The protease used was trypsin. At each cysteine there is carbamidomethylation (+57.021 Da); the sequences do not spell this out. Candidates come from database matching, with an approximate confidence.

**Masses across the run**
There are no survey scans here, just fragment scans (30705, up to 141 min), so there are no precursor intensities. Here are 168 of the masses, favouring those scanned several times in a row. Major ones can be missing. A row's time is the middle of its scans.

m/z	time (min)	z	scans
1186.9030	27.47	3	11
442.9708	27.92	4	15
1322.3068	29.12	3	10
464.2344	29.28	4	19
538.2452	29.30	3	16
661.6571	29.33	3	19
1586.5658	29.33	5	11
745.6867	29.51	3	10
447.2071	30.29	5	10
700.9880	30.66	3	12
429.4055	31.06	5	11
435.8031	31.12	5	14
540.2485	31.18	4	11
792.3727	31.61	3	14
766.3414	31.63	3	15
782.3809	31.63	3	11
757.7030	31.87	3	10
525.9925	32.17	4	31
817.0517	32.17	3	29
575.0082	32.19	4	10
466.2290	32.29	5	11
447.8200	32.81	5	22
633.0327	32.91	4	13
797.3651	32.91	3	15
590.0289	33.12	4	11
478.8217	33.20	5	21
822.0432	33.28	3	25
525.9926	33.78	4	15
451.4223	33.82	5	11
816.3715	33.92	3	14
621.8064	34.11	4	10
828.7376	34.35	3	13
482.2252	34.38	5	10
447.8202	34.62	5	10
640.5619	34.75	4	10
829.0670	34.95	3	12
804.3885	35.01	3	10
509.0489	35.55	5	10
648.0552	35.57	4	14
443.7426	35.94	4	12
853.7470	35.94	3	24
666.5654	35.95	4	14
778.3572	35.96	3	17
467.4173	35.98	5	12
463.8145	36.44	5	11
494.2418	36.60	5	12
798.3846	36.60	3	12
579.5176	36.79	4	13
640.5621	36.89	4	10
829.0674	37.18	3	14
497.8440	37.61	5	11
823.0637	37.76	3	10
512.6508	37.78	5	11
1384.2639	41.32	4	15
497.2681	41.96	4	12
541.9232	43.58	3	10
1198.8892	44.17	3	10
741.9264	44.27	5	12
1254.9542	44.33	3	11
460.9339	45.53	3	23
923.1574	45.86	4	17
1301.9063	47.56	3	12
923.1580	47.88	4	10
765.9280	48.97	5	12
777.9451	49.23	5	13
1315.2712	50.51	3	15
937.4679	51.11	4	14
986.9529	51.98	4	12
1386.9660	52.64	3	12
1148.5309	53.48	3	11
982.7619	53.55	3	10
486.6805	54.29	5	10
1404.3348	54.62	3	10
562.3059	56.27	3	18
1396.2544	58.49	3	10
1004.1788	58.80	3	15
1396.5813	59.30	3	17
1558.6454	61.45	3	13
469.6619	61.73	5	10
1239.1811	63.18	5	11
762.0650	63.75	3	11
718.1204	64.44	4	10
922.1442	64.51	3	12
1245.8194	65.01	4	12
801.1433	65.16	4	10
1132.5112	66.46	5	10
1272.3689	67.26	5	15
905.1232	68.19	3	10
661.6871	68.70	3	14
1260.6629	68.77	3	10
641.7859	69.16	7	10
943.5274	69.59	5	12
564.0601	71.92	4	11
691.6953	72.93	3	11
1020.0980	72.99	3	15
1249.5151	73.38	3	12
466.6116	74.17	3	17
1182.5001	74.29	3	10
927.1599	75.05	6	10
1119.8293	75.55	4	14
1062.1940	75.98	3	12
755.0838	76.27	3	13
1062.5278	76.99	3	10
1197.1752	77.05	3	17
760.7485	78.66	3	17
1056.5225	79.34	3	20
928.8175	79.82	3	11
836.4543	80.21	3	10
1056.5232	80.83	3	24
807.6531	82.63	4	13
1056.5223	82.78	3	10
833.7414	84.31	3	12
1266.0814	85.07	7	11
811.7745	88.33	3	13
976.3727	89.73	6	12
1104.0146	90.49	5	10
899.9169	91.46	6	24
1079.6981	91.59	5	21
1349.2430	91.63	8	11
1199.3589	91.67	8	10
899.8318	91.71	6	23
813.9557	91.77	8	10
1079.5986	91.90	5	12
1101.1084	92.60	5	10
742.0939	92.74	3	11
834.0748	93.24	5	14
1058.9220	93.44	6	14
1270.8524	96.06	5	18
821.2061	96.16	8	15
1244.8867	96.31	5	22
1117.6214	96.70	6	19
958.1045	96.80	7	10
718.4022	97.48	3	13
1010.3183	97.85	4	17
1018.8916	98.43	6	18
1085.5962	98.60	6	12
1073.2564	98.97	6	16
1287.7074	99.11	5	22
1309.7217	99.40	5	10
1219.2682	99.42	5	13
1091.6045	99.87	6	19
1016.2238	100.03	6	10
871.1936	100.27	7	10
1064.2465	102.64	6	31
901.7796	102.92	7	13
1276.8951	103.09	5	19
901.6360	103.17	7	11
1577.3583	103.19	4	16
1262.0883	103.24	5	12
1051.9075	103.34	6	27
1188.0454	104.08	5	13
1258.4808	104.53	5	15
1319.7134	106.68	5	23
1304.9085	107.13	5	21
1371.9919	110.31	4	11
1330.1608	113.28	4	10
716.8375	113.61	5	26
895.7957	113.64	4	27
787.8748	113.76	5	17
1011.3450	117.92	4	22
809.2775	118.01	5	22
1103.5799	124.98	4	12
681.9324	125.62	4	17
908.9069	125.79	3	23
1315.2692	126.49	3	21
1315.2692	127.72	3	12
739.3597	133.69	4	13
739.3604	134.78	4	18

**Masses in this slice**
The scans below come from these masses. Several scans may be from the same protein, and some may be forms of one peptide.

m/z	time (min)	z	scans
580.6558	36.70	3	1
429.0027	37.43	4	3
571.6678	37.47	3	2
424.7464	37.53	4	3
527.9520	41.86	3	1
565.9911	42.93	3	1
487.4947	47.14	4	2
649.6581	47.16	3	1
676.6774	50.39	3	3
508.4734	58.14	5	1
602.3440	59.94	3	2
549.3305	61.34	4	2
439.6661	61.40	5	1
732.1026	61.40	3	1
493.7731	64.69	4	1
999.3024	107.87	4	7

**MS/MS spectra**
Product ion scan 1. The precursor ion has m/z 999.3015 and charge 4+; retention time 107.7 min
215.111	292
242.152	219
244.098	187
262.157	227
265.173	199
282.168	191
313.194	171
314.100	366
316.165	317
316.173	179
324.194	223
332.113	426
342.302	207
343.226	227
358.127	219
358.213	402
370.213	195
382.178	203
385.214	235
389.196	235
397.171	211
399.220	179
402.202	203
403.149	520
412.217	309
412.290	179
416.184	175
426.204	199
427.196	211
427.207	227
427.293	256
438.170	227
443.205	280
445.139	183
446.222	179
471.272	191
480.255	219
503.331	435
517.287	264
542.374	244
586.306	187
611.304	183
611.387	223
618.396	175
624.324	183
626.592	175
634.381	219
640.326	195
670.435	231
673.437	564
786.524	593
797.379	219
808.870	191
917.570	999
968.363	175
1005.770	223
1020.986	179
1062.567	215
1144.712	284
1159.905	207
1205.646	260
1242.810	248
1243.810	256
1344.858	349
Best hit: ESDLALMTNAGTEIGVASTKAFTTQLTVLLMLVAKLSR, probability 60%
Labelled peaks: 262.157 -> y2+; 314.100 -> b3-H2O+; 316.173 -> internal ALM; 332.113 -> b3+; 358.213 -> y3-NH3+; 427.293 -> internal LTVL; 503.331 -> y4+; 611.304 -> b6-H2O+; 673.437 -> y6+; 786.524 -> y7+; 917.570 -> y8+; 1242.810 -> y11+; 1243.810 -> y11+ 13C

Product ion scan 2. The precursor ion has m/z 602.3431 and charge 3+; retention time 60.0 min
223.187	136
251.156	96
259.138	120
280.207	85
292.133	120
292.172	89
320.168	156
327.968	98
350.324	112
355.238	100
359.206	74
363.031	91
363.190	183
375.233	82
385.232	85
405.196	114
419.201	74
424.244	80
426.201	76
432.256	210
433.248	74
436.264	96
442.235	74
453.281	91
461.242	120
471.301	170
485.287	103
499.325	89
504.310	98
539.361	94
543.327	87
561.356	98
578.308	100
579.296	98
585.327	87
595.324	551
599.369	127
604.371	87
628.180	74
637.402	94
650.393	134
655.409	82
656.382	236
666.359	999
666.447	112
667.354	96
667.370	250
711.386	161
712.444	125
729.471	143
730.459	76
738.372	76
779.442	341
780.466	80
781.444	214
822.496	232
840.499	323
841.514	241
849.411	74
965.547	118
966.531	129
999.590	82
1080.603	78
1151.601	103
Best hit: LGTKALAGQWLAYGVTR, probability 99%
Labelled peaks: 259.138 -> y2-NH3+; 375.233 -> y3+; 432.256 -> y4+; 453.281 -> b5-H2O+; 471.301 -> b5+; 595.324 -> y5+; 637.402 -> b7-H2O+; 655.409 -> b7+; 666.359 -> y6+; 712.444 -> b8+; 779.442 -> y7+; 822.496 -> b9-H2O+; 840.499 -> b9+

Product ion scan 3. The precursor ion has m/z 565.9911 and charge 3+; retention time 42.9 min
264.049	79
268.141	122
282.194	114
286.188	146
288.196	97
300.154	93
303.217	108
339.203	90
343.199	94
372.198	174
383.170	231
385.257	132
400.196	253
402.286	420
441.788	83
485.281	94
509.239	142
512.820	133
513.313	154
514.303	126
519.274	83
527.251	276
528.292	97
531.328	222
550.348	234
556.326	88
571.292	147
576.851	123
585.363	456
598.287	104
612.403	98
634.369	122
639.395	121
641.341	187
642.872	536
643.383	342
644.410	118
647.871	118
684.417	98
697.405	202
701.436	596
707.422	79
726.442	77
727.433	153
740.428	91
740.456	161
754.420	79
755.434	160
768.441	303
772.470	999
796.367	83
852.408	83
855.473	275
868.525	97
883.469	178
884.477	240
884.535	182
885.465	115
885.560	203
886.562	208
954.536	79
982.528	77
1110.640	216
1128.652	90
Best hit: [-17.0265]-QATKDAGRIAGLEVKR, probability 99%
Labelled peaks: 286.188 -> y2-NH3+; 303.217 -> y2+; 385.257 -> y3-NH3+; 400.196 -> internal DAGR; 402.286 -> y3+; 509.239 -> b5-H2O+; 512.820 -> y9-NH3++; 513.313 -> y4-H2O+; 514.303 -> y4-NH3+; 527.251 -> b5+; 531.328 -> y4+; 576.851 -> y11-NH3++; 585.363 -> y11++; 598.287 -> b6+; 634.369 -> y12-NH3++; 642.872 -> y12++; 644.410 -> y5+; 684.417 -> y6-NH3+; 701.436 -> y6+; 755.434 -> y7-NH3+; 772.470 -> y7+; 868.525 -> y8-NH3+; 885.560 -> y8+; 886.562 -> y8+ 13C

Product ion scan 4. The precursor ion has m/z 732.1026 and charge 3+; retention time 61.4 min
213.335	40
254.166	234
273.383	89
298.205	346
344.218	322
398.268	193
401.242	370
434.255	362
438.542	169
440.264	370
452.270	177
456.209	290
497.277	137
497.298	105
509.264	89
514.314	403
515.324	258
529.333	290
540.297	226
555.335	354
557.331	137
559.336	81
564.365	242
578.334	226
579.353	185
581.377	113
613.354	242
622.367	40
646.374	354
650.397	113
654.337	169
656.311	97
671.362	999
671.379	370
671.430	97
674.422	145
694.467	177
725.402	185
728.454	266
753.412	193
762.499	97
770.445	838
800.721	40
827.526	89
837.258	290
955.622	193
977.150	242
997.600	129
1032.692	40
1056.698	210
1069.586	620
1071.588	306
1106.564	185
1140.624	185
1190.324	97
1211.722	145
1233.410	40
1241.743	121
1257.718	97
Best hit: MLRGVNVLADAVKVTLGPKGR, probability 90%
Labelled peaks: 401.242 -> b3+; 440.264 -> y4-NH3+; 497.277 -> y5-NH3+; 514.314 -> y5+; 529.333 -> a5+; 540.297 -> b5-NH3+; 557.331 -> b5+; 654.337 -> b6-NH3+; 671.362 -> b6+; 725.402 -> b14-NH3++; 728.454 -> y7+; 753.412 -> b7-NH3+; 770.445 -> b7+; 827.526 -> y8+; 955.622 -> y9+; 1069.586 -> b10+; 1140.624 -> b11+

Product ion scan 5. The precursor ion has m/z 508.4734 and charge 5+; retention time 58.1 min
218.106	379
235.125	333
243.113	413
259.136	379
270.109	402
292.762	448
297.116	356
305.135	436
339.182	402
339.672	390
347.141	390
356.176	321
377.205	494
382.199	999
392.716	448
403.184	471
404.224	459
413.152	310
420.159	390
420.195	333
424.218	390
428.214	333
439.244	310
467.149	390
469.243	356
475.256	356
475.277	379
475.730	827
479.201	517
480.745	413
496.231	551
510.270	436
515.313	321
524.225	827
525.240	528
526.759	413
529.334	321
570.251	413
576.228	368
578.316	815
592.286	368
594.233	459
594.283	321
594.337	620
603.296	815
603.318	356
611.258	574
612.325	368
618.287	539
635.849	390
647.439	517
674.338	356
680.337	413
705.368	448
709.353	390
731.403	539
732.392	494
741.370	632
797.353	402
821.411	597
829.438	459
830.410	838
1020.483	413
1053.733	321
Best hit: HNASNSLKDIAELVPFAHRYGAK, probability 60%
Labelled peaks: 305.135 -> b3-H2O+; 475.256 -> y8++; 475.730 -> b9-NH3++; 496.231 -> a5+; 524.225 -> b5+; 594.233 -> b6-NH3+; 594.337 -> y5+; 603.318 -> b17+++; 611.258 -> b6+; 731.403 -> y6+

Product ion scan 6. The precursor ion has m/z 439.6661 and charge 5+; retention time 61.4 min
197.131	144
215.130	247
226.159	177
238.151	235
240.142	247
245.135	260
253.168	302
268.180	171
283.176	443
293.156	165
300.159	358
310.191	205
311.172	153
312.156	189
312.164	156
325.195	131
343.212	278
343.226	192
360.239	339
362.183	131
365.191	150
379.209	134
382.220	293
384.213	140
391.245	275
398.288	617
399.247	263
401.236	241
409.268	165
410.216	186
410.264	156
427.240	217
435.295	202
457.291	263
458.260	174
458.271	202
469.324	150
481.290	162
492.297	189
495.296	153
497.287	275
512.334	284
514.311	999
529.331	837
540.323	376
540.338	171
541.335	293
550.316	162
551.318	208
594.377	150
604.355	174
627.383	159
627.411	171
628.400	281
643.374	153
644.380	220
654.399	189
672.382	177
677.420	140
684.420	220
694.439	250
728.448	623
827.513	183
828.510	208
Same neutral mass as scan 4, at another charge and at about the same time. Recurring here: that scan's b3+, y5+, y7+ and y8+.
Best hit: MLRGVNVLADAVKVTLGPKGR, probability 90%
Labelled peaks: 245.135 -> b2+; 283.176 -> internal GPK; 300.159 -> internal LAD; 343.212 -> y3-NH3+; 360.239 -> y3+; 384.213 -> b3-NH3+; 401.236 -> b3+; 457.291 -> y4+; 458.260 -> b4+; 497.287 -> y5-NH3+; 514.311 -> y5+; 728.448 -> y7+; 827.513 -> y8+

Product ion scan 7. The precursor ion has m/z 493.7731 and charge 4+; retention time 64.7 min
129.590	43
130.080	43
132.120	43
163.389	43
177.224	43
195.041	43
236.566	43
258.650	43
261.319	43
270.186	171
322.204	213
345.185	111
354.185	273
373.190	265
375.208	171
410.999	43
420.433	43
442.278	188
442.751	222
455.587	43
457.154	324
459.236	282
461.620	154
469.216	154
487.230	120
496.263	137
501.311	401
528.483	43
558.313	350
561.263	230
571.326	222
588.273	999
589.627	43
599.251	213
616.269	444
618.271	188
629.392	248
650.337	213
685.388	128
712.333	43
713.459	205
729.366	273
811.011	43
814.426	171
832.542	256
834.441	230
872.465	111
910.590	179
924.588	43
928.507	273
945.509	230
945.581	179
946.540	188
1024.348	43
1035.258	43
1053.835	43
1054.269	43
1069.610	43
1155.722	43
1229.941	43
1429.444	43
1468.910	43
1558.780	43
Best hit: TRDNEIVAKLFNELGPR, probability 90%
Labelled peaks: 345.185 -> a3+; 373.190 -> b3+; 375.208 -> internal LFN; 442.278 -> y4+; 459.236 -> a4+; 469.216 -> b4-H2O+; 487.230 -> b4+; 571.326 -> y5+; 599.251 -> b5-NH3+; 616.269 -> b5+; 712.333 -> b6-NH3+; 729.366 -> b6+; 814.426 -> y7-H2O+; 928.507 -> y8-NH3+; 945.509 -> y8+

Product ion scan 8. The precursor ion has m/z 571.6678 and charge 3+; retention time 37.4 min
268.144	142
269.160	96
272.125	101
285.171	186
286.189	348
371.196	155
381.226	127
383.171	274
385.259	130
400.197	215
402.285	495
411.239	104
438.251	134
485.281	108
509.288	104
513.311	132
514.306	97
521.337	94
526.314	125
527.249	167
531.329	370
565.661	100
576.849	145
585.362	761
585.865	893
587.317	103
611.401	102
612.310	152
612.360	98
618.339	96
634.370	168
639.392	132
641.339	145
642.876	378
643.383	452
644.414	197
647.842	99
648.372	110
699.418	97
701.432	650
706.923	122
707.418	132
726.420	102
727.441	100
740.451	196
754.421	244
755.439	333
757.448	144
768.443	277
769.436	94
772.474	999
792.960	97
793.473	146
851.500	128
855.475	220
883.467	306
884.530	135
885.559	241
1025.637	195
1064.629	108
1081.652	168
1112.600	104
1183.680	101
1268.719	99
Relative to scan 3, this peptide measures about 17.03 Da heavier. Recurring here: that scan's y3+, y4+, y5+, y6+, y7+, y8+, y11++ and y12++.
Best hit: QATKDAGRIAGLEVKR, probability 99%
Labelled peaks: 285.171 -> internal AGR; 286.189 -> y2-NH3+; 371.196 -> internal AGLE; 385.259 -> y3-NH3+; 400.197 -> internal DAGR; 402.285 -> y3+; 411.239 -> b4-H2O+; 513.311 -> y4-H2O+; 514.306 -> y4-NH3+; 521.337 -> y9++; 527.249 -> b5-NH3+; 531.329 -> y4+; 565.661 -> precursor-H2O+++; 576.849 -> y11-NH3++; 585.362 -> y11++; 585.865 -> y11++ 13C; 634.370 -> y12-NH3++; 642.876 -> y12++; 643.383 -> y12++ 13C; 644.414 -> y5+; 647.842 -> b13-NH3++; 701.432 -> y6+; 706.923 -> y13++; 707.418 -> y13++ 13C; 755.439 -> y7-NH3+; 757.448 -> y14++; 772.474 -> y7+; 792.960 -> y15++; 885.559 -> y8+; 1081.652 -> y10-NH3+

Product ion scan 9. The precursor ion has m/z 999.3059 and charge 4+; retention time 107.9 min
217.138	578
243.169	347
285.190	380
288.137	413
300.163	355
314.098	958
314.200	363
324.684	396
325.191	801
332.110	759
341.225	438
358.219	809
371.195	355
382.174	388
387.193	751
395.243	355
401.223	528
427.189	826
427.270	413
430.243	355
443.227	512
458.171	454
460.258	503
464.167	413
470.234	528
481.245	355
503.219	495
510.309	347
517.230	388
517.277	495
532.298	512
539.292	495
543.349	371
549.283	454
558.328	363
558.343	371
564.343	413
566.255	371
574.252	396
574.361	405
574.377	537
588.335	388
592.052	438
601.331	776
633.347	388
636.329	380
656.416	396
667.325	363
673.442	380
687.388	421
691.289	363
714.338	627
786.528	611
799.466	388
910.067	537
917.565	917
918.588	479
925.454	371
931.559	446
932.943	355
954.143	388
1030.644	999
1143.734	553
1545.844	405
Best hit: ESDLALMTNAGTEIGVASTKAFTTQLTVLLMLVAKLSR, probability 60%
Labelled peaks: 243.169 -> y4-H2O++; 314.098 -> b3-H2O+; 332.110 -> b3+; 358.219 -> internal LLM; 387.193 -> internal SDLA; 427.189 -> b4-H2O+; 574.361 -> y5+; 656.416 -> y6-NH3+; 673.442 -> y6+; 786.528 -> y7+; 917.565 -> y8+; 1030.644 -> y9+; 1143.734 -> y10+

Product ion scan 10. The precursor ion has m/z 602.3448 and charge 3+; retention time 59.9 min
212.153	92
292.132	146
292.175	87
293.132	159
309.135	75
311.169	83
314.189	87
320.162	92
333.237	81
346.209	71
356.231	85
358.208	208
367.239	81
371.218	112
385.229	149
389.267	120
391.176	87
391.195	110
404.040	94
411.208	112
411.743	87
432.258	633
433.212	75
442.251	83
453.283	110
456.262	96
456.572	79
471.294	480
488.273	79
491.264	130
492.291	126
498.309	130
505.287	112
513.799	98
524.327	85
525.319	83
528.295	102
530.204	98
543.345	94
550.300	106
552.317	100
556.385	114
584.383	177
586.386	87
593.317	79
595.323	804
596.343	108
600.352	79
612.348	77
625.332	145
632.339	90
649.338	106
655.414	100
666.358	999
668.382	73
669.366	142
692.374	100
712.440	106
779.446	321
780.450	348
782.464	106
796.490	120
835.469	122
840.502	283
The same precursor as scan 2 and at about the same time. The peaks in common include scan 2's b5+, b7+, b8+, b9+, y4+, y5+, y6+ and y7+.
Best hit: LGTKALAGQWLAYGVTR, probability 99%
Labelled peaks: 292.132 -> internal AYG; 320.162 -> internal YGV; 358.208 -> y3-NH3+; 411.743 -> b9-H2O++; 432.258 -> y4+; 453.283 -> b5-H2O+; 471.294 -> b5+; 505.287 -> b10-NH3++; 513.799 -> b10++; 556.385 -> a6+; 584.383 -> b6+; 595.323 -> y5+; 596.343 -> precursor-H2O+++; 649.338 -> y6-NH3+; 655.414 -> b7+; 666.358 -> y6+; 712.440 -> b8+; 779.446 -> y7+; 840.502 -> b9+

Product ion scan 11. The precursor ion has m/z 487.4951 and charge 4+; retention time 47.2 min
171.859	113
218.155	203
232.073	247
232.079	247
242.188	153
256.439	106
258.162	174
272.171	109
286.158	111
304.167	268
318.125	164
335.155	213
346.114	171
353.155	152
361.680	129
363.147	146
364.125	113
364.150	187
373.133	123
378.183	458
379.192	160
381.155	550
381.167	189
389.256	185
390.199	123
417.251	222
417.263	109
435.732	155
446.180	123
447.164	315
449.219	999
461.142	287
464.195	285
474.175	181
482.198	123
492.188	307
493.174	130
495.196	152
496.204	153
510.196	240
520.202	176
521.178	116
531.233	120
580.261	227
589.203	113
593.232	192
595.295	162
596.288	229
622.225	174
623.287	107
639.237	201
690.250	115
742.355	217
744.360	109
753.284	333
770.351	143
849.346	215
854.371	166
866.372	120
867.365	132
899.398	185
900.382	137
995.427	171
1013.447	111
Best hit: IKFIEENHENIMACAK, probability 90%
Labelled peaks: 218.155 -> y2+; 242.188 -> b2+; 378.183 -> y3+; 389.256 -> b3+; 449.219 -> y4+; 580.261 -> y5+

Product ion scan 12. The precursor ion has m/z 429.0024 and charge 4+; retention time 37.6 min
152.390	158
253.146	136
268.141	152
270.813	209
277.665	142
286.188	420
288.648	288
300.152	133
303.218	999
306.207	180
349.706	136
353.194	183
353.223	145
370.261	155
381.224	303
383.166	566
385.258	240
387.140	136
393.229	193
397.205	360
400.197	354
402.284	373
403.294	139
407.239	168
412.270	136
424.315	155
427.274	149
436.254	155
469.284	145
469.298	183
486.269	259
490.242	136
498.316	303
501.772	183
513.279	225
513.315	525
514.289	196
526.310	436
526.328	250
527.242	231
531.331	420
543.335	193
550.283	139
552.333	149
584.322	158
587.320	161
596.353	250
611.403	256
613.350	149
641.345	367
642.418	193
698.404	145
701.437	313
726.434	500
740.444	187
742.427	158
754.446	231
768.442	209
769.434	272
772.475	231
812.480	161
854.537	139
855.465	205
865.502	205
Same neutral mass as scan 8, at another charge and at about the same time. Shared peaks include that scan's y3+, y4+, y6+ and y7+.
Best hit: QATKDAGRIAGLEVKR, probability 90%
Labelled peaks: 286.188 -> y2-NH3+; 303.218 -> y2+; 385.258 -> y3-NH3+; 400.197 -> internal DAGR; 402.284 -> y3+; 513.315 -> y4-H2O+; 531.331 -> y4+; 701.437 -> y6+; 772.475 -> y7+

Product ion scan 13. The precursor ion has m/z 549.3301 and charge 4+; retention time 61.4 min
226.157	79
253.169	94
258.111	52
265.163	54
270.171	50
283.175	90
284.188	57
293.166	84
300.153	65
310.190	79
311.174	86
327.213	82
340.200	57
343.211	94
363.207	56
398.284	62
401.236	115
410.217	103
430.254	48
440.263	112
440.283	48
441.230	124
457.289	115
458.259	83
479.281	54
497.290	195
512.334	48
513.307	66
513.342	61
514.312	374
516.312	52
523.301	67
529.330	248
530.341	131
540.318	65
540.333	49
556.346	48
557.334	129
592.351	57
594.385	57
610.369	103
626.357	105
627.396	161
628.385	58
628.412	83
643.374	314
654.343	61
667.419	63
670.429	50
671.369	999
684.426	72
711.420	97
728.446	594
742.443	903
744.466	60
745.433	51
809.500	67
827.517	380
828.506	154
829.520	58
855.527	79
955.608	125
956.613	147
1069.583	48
Same neutral mass as scan 6, in a different charge state and at about the same time. Recurring here: scan 6's b3+, b4+, y4+, y5+, y7+ and y8+.
Best hit: MLRGVNVLADAVKVTLGPKGR, probability 99%
Labelled peaks: 226.157 -> internal PK; 258.111 -> internal ADA; 283.175 -> internal GPK; 327.213 -> internal LRG; 340.200 -> internal GPKG; 343.211 -> y3-NH3+; 401.236 -> b3+; 440.263 -> y4-NH3+; 441.230 -> b4-NH3+; 457.289 -> y4+; 458.259 -> b4+; 497.290 -> y5-NH3+; 514.312 -> y5+; 523.301 -> b15+++; 610.369 -> y6-NH3+; 627.396 -> y6+; 643.374 -> a6+; 654.343 -> b6-NH3+; 671.369 -> b6+; 711.420 -> y7-NH3+; 728.446 -> y7+; 809.500 -> y8-H2O+; 827.517 -> y8+; 955.608 -> y9+; 956.613 -> y9+ 13C; 1069.583 -> b10+

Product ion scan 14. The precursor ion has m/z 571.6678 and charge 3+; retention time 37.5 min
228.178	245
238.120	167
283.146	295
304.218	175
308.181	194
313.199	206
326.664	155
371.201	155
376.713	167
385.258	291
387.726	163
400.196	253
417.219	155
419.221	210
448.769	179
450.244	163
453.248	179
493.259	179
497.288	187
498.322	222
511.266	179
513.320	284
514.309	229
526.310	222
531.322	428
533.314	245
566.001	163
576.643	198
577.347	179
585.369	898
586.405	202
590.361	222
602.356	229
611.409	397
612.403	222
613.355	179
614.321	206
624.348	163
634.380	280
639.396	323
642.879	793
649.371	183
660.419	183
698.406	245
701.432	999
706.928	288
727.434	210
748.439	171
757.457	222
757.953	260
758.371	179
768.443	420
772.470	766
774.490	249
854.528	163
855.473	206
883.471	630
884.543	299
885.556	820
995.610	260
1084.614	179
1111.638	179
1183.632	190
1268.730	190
Same precursor as scan 8 and at about the same time. Shared peaks include that scan's y4+, y6+, y7+, y8+, y11++, y12++, y13++ and y14++.
Best hit: QATKDAGRIAGLEVKR, probability 99%
Labelled peaks: 283.146 -> b3-H2O+; 385.258 -> y3-NH3+; 400.196 -> internal DAGR; 513.320 -> y4-H2O+; 514.309 -> y4-NH3+; 531.322 -> y4+; 566.001 -> precursor-NH3+++; 585.369 -> y11++; 642.879 -> y12++; 698.406 -> y13-NH3++; 701.432 -> y6+; 706.928 -> y13++; 748.439 -> y14-H2O++; 757.457 -> y14++; 757.953 -> y14++ 13C; 772.470 -> y7+; 885.556 -> y8+

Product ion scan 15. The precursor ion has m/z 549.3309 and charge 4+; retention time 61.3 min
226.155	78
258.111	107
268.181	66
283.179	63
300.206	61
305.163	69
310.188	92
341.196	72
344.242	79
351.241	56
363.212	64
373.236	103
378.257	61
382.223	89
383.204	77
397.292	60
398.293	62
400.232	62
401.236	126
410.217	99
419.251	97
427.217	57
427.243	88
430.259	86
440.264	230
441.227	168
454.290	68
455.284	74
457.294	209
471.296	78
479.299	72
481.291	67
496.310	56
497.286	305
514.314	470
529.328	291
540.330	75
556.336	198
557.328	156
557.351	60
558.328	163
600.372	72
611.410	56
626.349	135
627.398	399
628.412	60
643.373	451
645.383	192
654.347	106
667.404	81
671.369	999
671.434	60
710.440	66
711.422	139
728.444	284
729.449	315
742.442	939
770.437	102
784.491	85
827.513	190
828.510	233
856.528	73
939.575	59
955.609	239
The same neutral mass as scan 6, at another charge and at about the same time. Shared peaks include scan 6's b3+, y4+, y5+, y7+ and y8+.
Best hit: MLRGVNVLADAVKVTLGPKGR, probability 99%
Labelled peaks: 226.155 -> internal PK; 258.111 -> internal ADA; 283.179 -> internal GPK; 373.236 -> a3+; 401.236 -> b3+; 427.243 -> internal RGVN; 440.264 -> y4-NH3+; 441.227 -> b4-NH3+; 457.294 -> y4+; 497.286 -> y5-NH3+; 514.314 -> y5+; 529.328 -> a5+; 557.328 -> b5+; 627.398 -> y6+; 643.373 -> a6+; 654.347 -> b6-NH3+; 671.369 -> b6+; 710.440 -> y7-H2O+; 711.422 -> y7-NH3+; 728.444 -> y7+; 742.442 -> a7+; 770.437 -> b7+; 827.513 -> y8+; 955.609 -> y9+

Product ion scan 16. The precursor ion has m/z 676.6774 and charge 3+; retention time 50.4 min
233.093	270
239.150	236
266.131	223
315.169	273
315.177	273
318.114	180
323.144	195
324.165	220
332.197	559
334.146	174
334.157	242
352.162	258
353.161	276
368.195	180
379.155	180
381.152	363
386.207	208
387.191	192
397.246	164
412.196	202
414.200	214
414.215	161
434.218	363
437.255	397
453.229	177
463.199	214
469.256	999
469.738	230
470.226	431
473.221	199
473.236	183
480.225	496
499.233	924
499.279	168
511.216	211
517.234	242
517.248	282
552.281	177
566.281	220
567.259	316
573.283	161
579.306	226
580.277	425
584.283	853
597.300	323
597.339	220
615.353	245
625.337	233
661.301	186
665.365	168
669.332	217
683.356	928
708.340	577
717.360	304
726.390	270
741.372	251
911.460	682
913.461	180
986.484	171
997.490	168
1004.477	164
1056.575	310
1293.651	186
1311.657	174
Best hit: MEGKASLGETIDIVDHQGK, probability 99%
Labelled peaks: 233.093 -> a2+; 315.169 -> y3-NH3+; 318.114 -> b3+; 332.197 -> y3+; 352.162 -> internal VDH; 381.152 -> internal DHQ; 386.207 -> internal EGKA; 387.191 -> internal SLGE; 469.256 -> y4+; 480.225 -> internal VDHQ; 499.233 -> b5-H2O+; 517.248 -> b5+; 566.281 -> y5-H2O+; 567.259 -> y5-NH3+; 584.283 -> y5+; 683.356 -> y6+; 717.360 -> b7+; 911.460 -> y8+; 986.484 -> b10-H2O+; 1004.477 -> b10+; 1293.651 -> y12-H2O+; 1311.657 -> y12+

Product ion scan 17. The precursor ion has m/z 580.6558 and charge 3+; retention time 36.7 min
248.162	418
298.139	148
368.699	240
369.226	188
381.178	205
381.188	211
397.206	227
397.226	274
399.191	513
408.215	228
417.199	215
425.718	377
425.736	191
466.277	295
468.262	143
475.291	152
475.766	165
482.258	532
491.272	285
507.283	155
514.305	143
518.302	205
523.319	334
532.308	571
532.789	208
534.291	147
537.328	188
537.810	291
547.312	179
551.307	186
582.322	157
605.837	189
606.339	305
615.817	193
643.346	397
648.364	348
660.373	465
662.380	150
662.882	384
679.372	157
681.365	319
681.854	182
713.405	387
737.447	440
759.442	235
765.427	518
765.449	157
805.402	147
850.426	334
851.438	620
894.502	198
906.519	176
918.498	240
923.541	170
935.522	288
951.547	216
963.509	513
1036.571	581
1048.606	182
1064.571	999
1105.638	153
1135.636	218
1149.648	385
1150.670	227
Best hit: ESVTIHRGTVQGGGLTK, probability 90%
Labelled peaks: 248.162 -> y2+; 298.139 -> b3-H2O+; 399.191 -> b4-H2O+; 417.199 -> b4+; 475.291 -> y5+; 482.258 -> b9-H2O++; 514.305 -> y6-H2O+; 532.308 -> y6+; 605.837 -> y12++; 643.346 -> y7-NH3+; 660.373 -> y7+; 662.380 -> y13++; 681.854 -> b14-NH3++; 759.442 -> y8+; 963.509 -> b9-H2O+

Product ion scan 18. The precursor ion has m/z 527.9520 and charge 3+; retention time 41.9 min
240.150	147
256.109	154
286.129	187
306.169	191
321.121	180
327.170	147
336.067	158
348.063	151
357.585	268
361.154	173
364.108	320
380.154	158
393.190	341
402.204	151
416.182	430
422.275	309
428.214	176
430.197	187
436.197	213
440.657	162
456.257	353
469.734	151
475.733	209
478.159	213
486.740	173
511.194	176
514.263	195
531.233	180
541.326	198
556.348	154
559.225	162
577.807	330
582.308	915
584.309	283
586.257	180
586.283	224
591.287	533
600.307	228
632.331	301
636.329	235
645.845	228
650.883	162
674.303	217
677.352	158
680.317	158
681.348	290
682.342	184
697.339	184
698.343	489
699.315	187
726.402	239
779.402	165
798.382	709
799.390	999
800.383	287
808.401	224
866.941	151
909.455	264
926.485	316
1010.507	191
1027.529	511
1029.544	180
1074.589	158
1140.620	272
Best hit: SEKPLTKTDYLMR, probability 99%
Labelled peaks: 327.170 -> b3-H2O+; 514.263 -> y8++; 582.308 -> y4+; 680.317 -> y5-NH3+; 697.339 -> y5+; 798.382 -> y6+; 909.455 -> y7-NH3+; 926.485 -> y7+; 1010.507 -> y8-NH3+; 1027.529 -> y8+; 1140.620 -> y9+

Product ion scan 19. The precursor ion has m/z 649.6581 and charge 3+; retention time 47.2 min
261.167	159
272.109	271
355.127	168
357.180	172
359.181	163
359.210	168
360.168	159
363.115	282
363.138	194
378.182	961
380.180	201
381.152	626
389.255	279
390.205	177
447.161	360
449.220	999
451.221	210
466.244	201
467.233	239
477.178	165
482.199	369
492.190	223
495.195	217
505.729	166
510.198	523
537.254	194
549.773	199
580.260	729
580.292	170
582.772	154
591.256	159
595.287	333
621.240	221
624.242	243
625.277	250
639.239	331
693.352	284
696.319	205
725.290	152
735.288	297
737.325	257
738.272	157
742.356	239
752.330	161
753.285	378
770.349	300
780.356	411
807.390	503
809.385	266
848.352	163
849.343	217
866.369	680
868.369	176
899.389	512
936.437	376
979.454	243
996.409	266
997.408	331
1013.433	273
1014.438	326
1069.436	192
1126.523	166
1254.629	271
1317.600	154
The same neutral mass as scan 11, in a different charge state and at about the same time. The peaks in common include that scan's b3+, y3+, y4+ and y5+.
Best hit: IKFIEENHENIMACAK, probability 99%
Labelled peaks: 357.180 -> internal ENI; 363.115 -> internal MAC; 378.182 -> y3+; 381.152 -> internal ENH; 389.255 -> b3+; 390.205 -> internal FIE; 449.220 -> y4+; 495.195 -> internal NHEN; 510.198 -> internal EENH; 537.254 -> y9++; 580.260 -> y5+; 693.352 -> y6+; 807.390 -> y7+; 936.437 -> y8+; 1254.629 -> b10+

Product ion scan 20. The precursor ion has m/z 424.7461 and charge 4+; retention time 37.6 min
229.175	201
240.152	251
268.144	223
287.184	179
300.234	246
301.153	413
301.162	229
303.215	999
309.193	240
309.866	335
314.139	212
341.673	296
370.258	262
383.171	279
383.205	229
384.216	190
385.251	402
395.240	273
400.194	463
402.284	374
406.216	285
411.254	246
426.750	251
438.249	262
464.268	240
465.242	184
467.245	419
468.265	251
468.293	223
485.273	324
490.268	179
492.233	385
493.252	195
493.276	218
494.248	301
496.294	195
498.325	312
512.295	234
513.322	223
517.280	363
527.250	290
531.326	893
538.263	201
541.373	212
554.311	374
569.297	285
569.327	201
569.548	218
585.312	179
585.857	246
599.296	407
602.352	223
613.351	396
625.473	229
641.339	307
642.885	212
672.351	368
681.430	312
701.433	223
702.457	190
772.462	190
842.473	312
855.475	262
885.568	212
Same neutral mass as scan 3, in a different charge state, but 5 min earlier. The peaks in common include that scan's b5+, y2+, y3+, y4+, y6+, y7+, y8+ and y12++.
Best hit: [-17.0265]-QATKDAGRIAGLEVKR, probability 99%
Labelled peaks: 303.215 -> y2+; 385.251 -> y3-NH3+; 400.194 -> internal DAGR; 402.284 -> y3+; 513.322 -> y4-H2O+; 527.250 -> b5+; 531.326 -> y4+; 642.885 -> y12++; 701.433 -> y6+; 772.462 -> y7+; 885.568 -> y8+

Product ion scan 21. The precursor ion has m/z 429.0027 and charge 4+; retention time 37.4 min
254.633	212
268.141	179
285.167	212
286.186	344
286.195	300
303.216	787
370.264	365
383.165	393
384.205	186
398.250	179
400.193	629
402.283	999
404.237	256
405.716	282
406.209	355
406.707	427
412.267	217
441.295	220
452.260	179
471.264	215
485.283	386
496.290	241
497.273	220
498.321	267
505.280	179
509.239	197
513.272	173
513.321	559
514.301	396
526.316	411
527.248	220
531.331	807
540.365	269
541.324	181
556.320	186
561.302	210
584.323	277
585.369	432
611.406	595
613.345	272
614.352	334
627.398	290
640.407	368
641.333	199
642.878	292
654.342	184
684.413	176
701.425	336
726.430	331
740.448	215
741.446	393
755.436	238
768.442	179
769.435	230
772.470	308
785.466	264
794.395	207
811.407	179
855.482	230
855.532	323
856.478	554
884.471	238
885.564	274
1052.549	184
The same neutral mass as scan 8, in a different charge state and at about the same time. The peaks in common include that scan's y3+, y4+, y6+, y7+, y8+, y11++ and y12++.
Best hit: QATKDAGRIAGLEVKR, probability 99%
Labelled peaks: 285.167 -> internal AGR; 286.186 -> y2-NH3+; 303.216 -> y2+; 402.283 -> y3+; 405.716 -> b8-H2O++; 406.209 -> b8-NH3++; 471.264 -> b9++; 513.321 -> y4-H2O+; 514.301 -> y4-NH3+; 527.248 -> b5-NH3+; 531.331 -> y4+; 541.324 -> y10-NH3++; 585.369 -> y11++; 627.398 -> y5-NH3+; 642.878 -> y12++; 684.413 -> y6-NH3+; 701.425 -> y6+; 755.436 -> y7-NH3+; 772.470 -> y7+; 811.407 -> b8-NH3+; 885.564 -> y8+; 1052.549 -> b11-NH3+

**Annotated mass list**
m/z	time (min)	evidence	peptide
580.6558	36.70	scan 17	ESVTIHRGTVQGGGLTK
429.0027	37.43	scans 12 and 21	QATKDAGRIAGLEVKR
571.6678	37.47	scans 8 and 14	QATKDAGRIAGLEVKR
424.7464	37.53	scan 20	[-17.0265]-QATKDAGRIAGLEVKR
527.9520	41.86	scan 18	SEKPLTKTDYLMR
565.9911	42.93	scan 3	[-17.0265]-QATKDAGRIAGLEVKR
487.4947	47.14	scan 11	IKFIEENHENIMACAK
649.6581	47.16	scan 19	IKFIEENHENIMACAK
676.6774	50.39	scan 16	MEGKASLGETIDIVDHQGK
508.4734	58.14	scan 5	HNASNSLKDIAELVPFAHRYGAK (uncertain)
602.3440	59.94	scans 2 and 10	LGTKALAGQWLAYGVTR
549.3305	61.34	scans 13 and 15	MLRGVNVLADAVKVTLGPKGR
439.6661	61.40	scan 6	MLRGVNVLADAVKVTLGPKGR
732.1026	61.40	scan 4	MLRGVNVLADAVKVTLGPKGR
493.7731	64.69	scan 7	TRDNEIVAKLFNELGPR
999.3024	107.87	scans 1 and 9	ESDLALMTNAGTEIGVASTKAFTTQLTVLLMLVAKLSR (uncertain)